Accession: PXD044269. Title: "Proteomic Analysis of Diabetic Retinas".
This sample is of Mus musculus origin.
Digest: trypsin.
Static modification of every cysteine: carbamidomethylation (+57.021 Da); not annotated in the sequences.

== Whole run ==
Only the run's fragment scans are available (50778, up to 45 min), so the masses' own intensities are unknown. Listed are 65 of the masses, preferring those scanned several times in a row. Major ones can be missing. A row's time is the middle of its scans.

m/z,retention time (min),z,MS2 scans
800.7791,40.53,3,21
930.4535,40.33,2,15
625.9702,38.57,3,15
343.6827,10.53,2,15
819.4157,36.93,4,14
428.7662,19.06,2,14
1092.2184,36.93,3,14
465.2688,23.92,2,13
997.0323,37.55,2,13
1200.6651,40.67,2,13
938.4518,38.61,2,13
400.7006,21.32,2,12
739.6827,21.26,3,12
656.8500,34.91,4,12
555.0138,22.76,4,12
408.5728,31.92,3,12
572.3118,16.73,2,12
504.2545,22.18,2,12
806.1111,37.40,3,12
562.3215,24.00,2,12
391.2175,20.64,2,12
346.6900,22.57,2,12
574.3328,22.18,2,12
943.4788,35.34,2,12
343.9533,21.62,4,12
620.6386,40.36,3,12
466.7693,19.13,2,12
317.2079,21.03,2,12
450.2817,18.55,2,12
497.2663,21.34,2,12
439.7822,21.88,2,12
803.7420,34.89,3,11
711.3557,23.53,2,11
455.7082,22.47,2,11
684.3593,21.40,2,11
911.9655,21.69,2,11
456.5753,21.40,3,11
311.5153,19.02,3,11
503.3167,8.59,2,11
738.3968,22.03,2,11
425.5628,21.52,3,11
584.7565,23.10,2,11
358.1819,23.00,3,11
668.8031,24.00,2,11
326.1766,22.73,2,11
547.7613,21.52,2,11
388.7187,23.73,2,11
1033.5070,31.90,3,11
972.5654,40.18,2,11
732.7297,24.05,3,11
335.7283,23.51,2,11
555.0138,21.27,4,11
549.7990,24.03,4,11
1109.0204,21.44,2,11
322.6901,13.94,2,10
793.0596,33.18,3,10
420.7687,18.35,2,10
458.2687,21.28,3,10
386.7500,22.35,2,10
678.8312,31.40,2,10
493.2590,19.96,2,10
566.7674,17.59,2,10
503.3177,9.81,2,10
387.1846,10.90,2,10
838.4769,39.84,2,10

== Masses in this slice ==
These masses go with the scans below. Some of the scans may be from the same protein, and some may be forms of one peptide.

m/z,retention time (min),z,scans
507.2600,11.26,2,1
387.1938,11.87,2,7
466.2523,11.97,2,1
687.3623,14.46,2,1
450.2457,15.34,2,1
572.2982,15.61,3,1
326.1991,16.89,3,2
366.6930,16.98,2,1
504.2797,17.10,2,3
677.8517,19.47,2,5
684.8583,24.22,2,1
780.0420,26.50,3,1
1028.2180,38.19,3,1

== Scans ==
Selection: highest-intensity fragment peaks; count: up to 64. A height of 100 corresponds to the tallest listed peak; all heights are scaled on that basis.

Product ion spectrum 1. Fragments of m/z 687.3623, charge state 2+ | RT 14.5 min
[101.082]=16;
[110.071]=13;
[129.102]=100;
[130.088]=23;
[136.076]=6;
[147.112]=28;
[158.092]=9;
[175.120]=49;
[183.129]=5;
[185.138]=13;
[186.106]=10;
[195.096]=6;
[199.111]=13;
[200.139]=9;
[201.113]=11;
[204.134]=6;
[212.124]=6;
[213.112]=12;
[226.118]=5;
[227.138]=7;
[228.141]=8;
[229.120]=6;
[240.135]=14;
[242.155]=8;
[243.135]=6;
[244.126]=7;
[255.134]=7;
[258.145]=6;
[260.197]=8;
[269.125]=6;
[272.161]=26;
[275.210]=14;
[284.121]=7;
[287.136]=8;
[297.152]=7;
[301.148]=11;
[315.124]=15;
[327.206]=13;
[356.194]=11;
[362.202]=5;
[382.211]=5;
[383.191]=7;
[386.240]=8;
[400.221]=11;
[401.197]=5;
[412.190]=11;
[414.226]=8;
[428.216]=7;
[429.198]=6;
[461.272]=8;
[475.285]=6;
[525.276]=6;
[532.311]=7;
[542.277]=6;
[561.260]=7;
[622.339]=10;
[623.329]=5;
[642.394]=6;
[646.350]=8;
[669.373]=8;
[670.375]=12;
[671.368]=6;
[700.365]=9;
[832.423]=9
Annotation: 129.102 [y(1)-H2O] | 130.088 [y(1)-NH3] | 147.112 [y(1)] | 275.210 [y(2)] | 284.121 [b(3)-NH3] | 301.148 [b(3)] | 386.240 [y(3)-H2O] | 461.272 [y(4)] | 525.276 [b(5)-NH3] | 532.311 [y(5)] | 646.350 [y(6)] | 832.423 [y(7)]
Leading candidate: KGDLQWNAGEKK (high)

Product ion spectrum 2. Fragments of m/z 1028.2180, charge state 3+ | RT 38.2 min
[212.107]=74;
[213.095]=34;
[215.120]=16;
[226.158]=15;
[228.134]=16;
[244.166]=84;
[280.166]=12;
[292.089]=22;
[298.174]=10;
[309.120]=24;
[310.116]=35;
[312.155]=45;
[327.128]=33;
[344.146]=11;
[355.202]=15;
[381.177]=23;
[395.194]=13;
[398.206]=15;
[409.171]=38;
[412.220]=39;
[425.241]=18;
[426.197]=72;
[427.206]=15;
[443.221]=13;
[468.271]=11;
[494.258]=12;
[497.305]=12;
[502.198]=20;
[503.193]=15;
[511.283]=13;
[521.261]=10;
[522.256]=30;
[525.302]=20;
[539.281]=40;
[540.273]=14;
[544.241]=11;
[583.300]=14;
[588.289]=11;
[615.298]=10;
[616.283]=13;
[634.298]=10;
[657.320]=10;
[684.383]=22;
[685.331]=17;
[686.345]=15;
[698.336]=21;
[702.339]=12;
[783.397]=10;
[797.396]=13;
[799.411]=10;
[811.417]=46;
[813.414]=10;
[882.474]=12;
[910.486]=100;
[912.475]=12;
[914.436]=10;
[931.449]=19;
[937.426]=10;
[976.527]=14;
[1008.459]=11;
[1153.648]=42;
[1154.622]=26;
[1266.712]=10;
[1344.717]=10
Annotation: 212.107 [b(2)] | 244.166 [y(2)] | 280.166 [internal PSL-H2O] | 298.174 [internal PSL] | 309.120 [b(3)-H2O] | 312.155 [internal PDV] | 327.128 [b(3)] | 344.146 [internal IDD] | 398.206 [a(4)] | 409.171 [b(4)-NH3] | 412.220 [internal PSLN] | 425.241 [internal PDVL] | 426.197 [b(4)] | 511.283 [a(5)] | 522.256 [b(5)-NH3] | 525.302 [internal PSLNI] | 539.281 [b(5)] | 685.331 [b(6)-NH3] | 698.336 [internal PEKIDD] | 702.339 [b(6)] | 799.411 [b(7)] | 976.527 [y(18)-H2O 2+] | 1153.648 [y(10)] | 1266.712 [y(11)]
Leading candidate: NPDVLYPSLNIGSFDLAIPEKIDDLVPK (fairly high)

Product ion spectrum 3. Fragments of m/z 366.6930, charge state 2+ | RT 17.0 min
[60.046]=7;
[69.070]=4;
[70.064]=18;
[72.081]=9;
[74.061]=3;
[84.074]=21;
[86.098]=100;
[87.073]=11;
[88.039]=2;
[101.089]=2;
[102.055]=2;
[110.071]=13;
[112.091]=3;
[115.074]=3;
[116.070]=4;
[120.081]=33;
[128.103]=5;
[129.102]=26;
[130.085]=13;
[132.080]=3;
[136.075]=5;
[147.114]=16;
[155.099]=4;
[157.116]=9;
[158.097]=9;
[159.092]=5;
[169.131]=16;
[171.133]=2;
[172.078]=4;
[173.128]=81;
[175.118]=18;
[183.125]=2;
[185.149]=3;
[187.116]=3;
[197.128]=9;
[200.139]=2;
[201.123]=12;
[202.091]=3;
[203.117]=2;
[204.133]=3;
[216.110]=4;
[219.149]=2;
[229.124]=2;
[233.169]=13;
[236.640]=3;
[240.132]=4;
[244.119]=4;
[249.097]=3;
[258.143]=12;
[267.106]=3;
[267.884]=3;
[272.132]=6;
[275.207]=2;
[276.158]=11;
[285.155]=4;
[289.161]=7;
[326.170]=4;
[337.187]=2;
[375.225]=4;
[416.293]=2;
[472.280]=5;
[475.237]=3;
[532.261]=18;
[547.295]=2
Annotation: 86.098 [immonium L/I] | 159.092 [immonium W] | 173.128 [a(2)] | 175.118 [y(1)] | 201.123 [b(2)] | 240.132 [b(3)-H2O] | 258.143 [b(3)] | 272.132 [y(3)-NH3] | 289.161 [y(3)] | 475.237 [y(4)] | 532.261 [y(5)]
Leading candidate: SLGWGGR (fairly high)

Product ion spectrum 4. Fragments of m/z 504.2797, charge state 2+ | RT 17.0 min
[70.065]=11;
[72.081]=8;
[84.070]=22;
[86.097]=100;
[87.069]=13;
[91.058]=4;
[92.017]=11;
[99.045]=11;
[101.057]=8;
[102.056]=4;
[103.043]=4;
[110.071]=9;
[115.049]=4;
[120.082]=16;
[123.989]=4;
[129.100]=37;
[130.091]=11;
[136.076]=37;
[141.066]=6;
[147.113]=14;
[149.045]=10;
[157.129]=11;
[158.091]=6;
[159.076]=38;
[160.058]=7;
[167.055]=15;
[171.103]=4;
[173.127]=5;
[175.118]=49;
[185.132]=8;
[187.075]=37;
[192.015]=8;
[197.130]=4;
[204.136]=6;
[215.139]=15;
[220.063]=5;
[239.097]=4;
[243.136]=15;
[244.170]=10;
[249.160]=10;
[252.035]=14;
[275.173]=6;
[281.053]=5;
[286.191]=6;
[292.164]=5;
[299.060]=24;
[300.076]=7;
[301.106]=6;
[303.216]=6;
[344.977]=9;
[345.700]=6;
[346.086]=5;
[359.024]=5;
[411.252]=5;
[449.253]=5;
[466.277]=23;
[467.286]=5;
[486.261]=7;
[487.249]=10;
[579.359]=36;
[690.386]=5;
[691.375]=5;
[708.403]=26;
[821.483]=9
Annotation: 86.097 [immonium L/I] | 102.056 [immonium E] | 136.076 [immonium Y] | 158.091 [y(1)-NH3] | 159.076 [a(2)] | 175.118 [y(1)] | 187.075 [b(2)] | 286.191 [y(2)-NH3] | 292.164 [internal YK] | 303.216 [y(2)] | 345.700 [y(5)-H2O 2+] | 411.252 [y(6) 2+] | 449.253 [y(3)-NH3] | 466.277 [y(3)] | 579.359 [y(4)] | 690.386 [y(5)-H2O] | 691.375 [y(5)-NH3] | 708.403 [y(5)] | 821.483 [y(6)]
Leading candidate: DALEIYKR (high)

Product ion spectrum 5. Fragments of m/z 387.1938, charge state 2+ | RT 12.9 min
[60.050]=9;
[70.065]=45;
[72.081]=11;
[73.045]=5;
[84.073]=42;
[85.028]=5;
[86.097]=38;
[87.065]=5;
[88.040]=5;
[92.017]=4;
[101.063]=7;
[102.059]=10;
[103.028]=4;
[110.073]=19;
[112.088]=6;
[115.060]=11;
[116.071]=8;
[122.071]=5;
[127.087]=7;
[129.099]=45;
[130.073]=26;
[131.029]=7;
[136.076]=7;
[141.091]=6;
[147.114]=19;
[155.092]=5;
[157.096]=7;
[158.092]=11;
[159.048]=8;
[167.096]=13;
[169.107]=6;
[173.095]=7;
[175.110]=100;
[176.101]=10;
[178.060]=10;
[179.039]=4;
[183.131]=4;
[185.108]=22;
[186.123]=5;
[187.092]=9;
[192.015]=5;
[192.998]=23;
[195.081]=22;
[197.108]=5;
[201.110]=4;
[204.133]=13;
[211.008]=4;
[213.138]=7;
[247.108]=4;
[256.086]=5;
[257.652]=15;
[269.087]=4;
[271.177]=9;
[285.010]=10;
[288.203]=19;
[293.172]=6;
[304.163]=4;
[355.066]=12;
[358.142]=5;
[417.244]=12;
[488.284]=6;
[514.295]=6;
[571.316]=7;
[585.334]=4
Annotation: 70.065 [immonium P] | 86.097 [immonium L/I] | 88.040 [a(1)] | 112.088 [immonium R-NH3] | 158.092 [y(1)-NH3] | 257.652 [y(4) 2+] | 271.177 [y(2)-NH3] | 288.203 [y(2)] | 417.244 [y(3)] | 514.295 [y(4)] | 571.316 [y(5)]
Leading candidate: DSGPELR (fairly high)

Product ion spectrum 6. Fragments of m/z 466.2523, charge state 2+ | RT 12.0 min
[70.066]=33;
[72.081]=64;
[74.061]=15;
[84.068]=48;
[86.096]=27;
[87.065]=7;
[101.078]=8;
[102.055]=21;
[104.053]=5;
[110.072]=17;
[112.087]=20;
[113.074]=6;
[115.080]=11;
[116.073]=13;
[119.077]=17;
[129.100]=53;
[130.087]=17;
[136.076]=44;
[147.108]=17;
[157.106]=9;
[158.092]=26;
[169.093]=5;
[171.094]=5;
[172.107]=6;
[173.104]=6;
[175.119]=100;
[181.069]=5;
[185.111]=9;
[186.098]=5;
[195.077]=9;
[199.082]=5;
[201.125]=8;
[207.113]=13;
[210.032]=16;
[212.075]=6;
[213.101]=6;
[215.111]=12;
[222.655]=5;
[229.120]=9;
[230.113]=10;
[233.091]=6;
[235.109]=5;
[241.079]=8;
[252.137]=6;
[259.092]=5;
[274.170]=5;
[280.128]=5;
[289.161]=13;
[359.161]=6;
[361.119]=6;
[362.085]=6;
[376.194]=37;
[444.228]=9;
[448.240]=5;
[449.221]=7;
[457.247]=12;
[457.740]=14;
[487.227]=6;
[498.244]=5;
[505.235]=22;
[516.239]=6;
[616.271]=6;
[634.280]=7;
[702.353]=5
Annotation: 74.061 [immonium T] | 86.096 [immonium L/I] | 102.055 [immonium E] | 112.087 [immonium R-NH3] | 158.092 [y(1)-NH3] | 175.119 [y(1)] | 457.247 [precursor-H2O 2+] | 457.740 [precursor-NH3 2+] | 516.239 [b(4)]
Leading candidate: RTEEQLR (low)

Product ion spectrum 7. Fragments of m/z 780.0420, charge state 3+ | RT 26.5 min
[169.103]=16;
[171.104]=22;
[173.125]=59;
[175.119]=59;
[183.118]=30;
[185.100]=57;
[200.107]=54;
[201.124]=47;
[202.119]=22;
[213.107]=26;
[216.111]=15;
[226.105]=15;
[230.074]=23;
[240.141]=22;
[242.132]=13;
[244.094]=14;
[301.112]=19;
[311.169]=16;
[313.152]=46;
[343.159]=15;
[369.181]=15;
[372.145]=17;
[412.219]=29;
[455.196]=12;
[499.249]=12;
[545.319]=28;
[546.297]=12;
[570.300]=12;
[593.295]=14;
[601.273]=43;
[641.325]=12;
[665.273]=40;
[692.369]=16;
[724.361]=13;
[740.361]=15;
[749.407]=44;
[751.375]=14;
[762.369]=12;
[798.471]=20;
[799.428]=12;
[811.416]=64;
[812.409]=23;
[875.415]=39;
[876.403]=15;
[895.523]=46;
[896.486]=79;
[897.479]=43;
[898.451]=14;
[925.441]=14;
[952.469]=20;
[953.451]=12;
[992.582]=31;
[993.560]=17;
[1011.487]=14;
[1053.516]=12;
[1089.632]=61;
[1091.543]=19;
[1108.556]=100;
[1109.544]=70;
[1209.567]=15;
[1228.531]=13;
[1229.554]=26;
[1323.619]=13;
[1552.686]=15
Annotation: 175.119 [y(1)] | 244.094 [internal GDA] | 301.112 [internal GGDA] | 313.152 [internal NTP] | 343.159 [b(4)] | 545.319 [y(5)] | 749.407 [y(7)] | 896.486 [y(8)] | 1011.487 [y(9)] | 1091.543 [y(10)-NH3] | 1108.556 [y(10)] | 1323.619 [y(12)] | 1552.686 [y(14)]
Leading candidate: IGGDAATTVNN[Deamidated]NTPDFGFGGQKR (very low); or IGGDAATTVN[Deamidated]NNTPDFGFGGQKR (very low); or IGGDAATTVNNN[Deamidated]TPDFGFGGQKR (very low); or IGGDAATTVNNNTPDFGFGGQKR isolated at M+1 (very low)

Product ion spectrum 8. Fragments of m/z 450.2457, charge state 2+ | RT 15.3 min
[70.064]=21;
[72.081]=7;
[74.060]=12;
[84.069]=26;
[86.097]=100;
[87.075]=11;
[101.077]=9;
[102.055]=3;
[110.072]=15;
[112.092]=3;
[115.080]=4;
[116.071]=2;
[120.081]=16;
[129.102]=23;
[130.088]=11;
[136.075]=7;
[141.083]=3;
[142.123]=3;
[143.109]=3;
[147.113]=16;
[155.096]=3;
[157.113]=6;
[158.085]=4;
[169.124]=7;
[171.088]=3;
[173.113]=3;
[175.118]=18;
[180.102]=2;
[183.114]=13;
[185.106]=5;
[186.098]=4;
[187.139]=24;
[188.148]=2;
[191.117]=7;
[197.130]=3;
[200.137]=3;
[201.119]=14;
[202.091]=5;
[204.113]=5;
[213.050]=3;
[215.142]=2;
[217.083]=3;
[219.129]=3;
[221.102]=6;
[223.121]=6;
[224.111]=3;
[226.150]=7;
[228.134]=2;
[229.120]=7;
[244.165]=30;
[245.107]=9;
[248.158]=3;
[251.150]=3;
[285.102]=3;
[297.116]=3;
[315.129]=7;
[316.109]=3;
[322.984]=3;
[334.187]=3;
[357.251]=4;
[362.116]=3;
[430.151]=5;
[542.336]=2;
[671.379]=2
Annotation: 70.064 [immonium P] | 86.097 [immonium L/I] | 102.055 [immonium E] | 129.102 [y(1)-H2O] | 130.088 [y(1)-NH3] | 147.113 [y(1)] | 201.119 [a(2)] | 229.120 [b(2)] | 244.165 [y(2)] | 315.129 [internal EAN] | 357.251 [y(3)] | 542.336 [y(5)] | 671.379 [y(6)]
Leading candidate: LDEANLPK (high)

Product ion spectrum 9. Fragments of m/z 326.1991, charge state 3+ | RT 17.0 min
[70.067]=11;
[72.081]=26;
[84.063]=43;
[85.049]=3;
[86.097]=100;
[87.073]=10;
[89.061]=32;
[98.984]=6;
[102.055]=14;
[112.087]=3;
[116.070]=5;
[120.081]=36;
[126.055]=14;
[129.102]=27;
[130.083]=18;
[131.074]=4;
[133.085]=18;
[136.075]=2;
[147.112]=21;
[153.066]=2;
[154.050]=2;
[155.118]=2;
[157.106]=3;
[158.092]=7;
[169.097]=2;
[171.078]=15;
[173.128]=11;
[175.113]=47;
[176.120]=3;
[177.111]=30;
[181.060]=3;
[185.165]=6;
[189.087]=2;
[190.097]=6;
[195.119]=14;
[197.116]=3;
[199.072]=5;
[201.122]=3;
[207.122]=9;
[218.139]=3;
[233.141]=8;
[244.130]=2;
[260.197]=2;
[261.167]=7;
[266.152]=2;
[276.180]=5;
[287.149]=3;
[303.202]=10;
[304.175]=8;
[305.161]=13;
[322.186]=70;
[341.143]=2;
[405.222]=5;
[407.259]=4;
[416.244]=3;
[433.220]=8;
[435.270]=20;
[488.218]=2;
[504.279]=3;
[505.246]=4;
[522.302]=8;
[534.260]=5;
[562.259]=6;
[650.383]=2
Annotation: 72.081 [immonium V] | 86.097 [immonium L/I] | 120.081 [immonium F] | 129.102 [y(1)-H2O] | 147.112 [y(1)] | 185.165 [a(2)] | 260.197 [y(2)] | 407.259 [y(3)] | 504.279 [internal DKFI] | 650.383 [y(5)]
Leading candidate: LVNDKFIK (fairly high)

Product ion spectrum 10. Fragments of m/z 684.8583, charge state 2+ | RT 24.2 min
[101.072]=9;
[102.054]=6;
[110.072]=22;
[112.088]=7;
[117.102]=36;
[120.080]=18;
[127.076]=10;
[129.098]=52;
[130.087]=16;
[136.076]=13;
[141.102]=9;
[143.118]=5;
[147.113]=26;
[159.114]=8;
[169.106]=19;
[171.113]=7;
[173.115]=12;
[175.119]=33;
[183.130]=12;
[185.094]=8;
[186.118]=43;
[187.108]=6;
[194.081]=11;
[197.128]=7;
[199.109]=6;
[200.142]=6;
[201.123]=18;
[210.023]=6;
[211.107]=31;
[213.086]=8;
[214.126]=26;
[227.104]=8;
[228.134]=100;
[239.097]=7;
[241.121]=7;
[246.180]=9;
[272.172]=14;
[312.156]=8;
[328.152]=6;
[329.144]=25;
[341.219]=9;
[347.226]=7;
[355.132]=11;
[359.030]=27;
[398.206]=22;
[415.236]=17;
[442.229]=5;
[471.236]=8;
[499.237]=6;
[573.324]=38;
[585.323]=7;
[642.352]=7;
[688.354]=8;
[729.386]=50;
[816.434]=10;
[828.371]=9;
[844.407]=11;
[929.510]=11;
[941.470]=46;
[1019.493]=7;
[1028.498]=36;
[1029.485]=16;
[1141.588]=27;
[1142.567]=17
Annotation: 101.072 [immonium Q] | 112.088 [immonium R-NH3] | 175.119 [y(1)] | 200.142 [a(2)] | 211.107 [b(2)-NH3] | 228.134 [b(2)] | 341.219 [b(3)] | 398.206 [y(3)-NH3] | 415.236 [y(3)] | 471.236 [y(9) 2+] | 642.352 [y(6)] | 729.386 [y(7)] | 844.407 [y(8)] | 941.470 [y(9)] | 1028.498 [y(10)] | 1141.588 [y(11)]
Leading candidate: VQISPDSGGLPE[Methyl]R (fairly high)

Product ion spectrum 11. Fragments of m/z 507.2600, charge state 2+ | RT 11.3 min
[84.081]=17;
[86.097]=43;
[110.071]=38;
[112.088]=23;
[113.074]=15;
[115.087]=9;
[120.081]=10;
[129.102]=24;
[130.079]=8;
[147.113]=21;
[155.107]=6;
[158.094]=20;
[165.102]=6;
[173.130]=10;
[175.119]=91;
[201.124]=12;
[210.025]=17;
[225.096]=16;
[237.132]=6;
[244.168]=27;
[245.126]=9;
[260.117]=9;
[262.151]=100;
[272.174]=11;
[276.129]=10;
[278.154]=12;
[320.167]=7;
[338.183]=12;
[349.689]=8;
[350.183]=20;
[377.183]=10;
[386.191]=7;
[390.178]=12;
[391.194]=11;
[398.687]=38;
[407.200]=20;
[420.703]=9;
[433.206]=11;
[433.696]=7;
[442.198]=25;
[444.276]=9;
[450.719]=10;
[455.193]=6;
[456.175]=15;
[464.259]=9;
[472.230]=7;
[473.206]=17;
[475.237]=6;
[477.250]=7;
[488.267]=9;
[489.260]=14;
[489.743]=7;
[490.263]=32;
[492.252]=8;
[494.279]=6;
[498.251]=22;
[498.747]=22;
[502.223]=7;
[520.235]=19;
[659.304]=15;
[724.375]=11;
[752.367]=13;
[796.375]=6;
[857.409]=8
Annotation: 86.097 [immonium L/I] | 110.071 [immonium H] | 112.088 [immonium R-NH3] | 158.094 [y(1)-NH3] | 173.130 [a(2)] | 175.119 [y(1)] | 201.124 [b(2)] | 225.096 [internal SH] | 245.126 [y(2)-NH3] | 262.151 [y(2)] | 320.167 [b(3)-H2O] | 338.183 [b(3)] | 391.194 [y(3)] | 398.687 [y(6)-NH3 2+] | 407.200 [y(6) 2+] | 442.198 [y(7)-NH3 2+] | 450.719 [y(7) 2+] | 477.250 [b(4)-NH3] | 494.279 [b(4)] | 498.251 [precursor-H2O 2+] | 498.747 [precursor-NH3 2+] | 502.223 [y(4)-H2O] | 520.235 [y(4)] | 659.304 [y(5)-NH3] | 724.375 [a(6)] | 752.367 [b(6)] | 796.375 [y(6)-NH3]
Leading candidate: LSHREESR (high)

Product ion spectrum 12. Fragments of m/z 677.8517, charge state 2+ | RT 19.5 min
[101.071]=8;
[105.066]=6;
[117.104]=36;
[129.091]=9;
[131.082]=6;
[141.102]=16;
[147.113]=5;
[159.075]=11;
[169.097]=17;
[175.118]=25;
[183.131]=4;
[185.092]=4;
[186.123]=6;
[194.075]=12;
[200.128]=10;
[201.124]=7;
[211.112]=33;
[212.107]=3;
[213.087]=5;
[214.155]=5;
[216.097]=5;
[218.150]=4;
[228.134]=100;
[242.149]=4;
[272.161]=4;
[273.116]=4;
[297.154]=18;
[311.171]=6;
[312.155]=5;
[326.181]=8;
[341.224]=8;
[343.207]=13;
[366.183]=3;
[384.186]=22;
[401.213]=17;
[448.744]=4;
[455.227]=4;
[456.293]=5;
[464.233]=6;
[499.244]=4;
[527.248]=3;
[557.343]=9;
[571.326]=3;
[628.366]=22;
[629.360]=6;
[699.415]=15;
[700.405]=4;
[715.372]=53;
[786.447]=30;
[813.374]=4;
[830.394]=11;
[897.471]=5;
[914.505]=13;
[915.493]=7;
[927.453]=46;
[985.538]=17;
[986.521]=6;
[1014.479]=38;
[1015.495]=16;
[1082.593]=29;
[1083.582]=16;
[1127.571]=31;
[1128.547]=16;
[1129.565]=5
Relative to scan 10, this peptide measures about 14.01 Da lighter. The peaks in common include that scan's b(2), b(3) and y(1). Moved by the same mass, divided by the ion's charge: that scan's y(3) to 401.213, y(7) to 715.372, y(8) to 830.394, y(9) to 927.453, y(9) 2+ to 464.233.
Annotation: 101.071 [immonium Q] | 175.118 [y(1)] | 185.092 [internal SP] | 201.124 [internal IS] | 211.112 [b(2)-NH3] | 213.087 [internal PD] | 214.155 [internal QI-CO] | 228.134 [b(2)] | 242.149 [internal QI] | 341.224 [b(3)] | 384.186 [y(3)-NH3] | 401.213 [y(3)] | 455.227 [y(9)-H2O 2+] | 464.233 [y(9) 2+] | 527.248 [internal PDSGGL] | 571.326 [y(5)] | 715.372 [y(7)] | 813.374 [y(8)-NH3] | 830.394 [y(8)] | 927.453 [y(9)] | 1014.479 [y(10)] | 1127.571 [y(11)]
Leading candidate: VQISPDSGGLPER (high)
Likely co-fragmented peptide: SALPAQSAATLPAR/2 at m/z 677.38, with 159.075 [b(2)] | 272.161 [b(3)] | 343.207 [y(3)] | 456.293 [y(4)] | 557.343 [y(5)] | 699.415 [y(7)] | 786.447 [y(8)] | 914.505 [y(9)] | 985.538 [y(10)] | 1082.593 [y(11)]

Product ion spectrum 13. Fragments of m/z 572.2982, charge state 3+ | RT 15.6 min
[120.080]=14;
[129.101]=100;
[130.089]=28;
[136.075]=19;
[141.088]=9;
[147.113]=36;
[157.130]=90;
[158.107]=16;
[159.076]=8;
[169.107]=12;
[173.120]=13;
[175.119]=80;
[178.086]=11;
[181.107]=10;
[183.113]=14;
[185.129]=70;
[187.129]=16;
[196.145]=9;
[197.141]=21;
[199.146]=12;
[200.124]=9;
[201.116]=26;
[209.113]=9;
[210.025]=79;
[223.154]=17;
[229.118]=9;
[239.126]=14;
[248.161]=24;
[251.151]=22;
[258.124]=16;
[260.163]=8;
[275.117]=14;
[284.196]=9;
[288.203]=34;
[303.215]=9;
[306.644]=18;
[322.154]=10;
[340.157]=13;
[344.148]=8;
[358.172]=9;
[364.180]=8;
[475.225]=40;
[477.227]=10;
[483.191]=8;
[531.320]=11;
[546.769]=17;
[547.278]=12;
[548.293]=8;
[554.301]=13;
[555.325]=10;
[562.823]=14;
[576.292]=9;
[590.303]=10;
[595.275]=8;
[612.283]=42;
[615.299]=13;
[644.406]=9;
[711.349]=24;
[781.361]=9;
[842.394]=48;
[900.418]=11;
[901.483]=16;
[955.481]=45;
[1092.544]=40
Annotation: 175.119 [y(1)] | 185.129 [b(2)] | 284.196 [b(3)] | 306.644 [y(5) 2+] | 475.225 [y(4)] | 546.769 [y(9) 2+] | 612.283 [y(5)] | 615.299 [y(10) 2+] | 711.349 [y(6)] | 842.394 [y(7)] | 955.481 [y(8)] | 1092.544 [y(9)]
Leading candidate: ALVTTHHLMVHGNER (high)

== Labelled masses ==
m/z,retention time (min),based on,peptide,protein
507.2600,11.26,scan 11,LSHREESR,Rab18
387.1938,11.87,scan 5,DSGPELR,Tnfaip3 (or a close relative)
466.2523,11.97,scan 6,RTEEQLR (uncertain),"Tnfaip3, if the peptide is right"
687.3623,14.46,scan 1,KGDLQWNAGEKK,Snap91
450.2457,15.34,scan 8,LDEANLPK,Tnfaip3
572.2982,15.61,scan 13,ALVTTHHLMVHGNER,Snap91
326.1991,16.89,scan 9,LVNDKFIK,Sv2b
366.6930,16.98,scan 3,SLGWGGR,Alg2
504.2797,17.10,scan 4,DALEIYKR,Snap91
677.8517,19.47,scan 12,VQISPDSGGLPER,Khsrp
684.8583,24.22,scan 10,VQISPDSGGLPE[Methyl]R,Khsrp
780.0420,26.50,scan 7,IGGDAATTVNN[Deamidated]NTPDFGFGGQKR (modification uncertain),Khsrp
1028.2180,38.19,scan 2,NPDVLYPSLNIGSFDLAIPEKIDDLVPK,Alg2

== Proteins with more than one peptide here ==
- Scans 1, 4 and 13: 3 peptides of Clathrin coat assembly protein AP180 (Snap91, Q61548). These scans cover residues 78-92, 232-239 and 775-786 of its 901 residues.
- Scans 2 and 3: 2 peptides of Alpha-1,3/1,6-mannosyltransferase ALG2 (Alg2, Q9DBE8). These scans cover residues 78-84 and 195-222 of its 415 residues.
- Scans 5 and 8: 2 peptides of Tumor necrosis factor alpha-induced protein 3 (Tnfaip3, Q60769). These scans cover residues 265-271 and 330-337 of its 775 residues. 1 of the peptides could also come from a close relative. Scan 6 may belong here too.
- Scans 7, 10 and 12: 2 peptides of Far upstream element-binding protein 2 (Khsrp, Q3U0V1). These scans cover residues 89-111 and 179-191 of its 748 residues.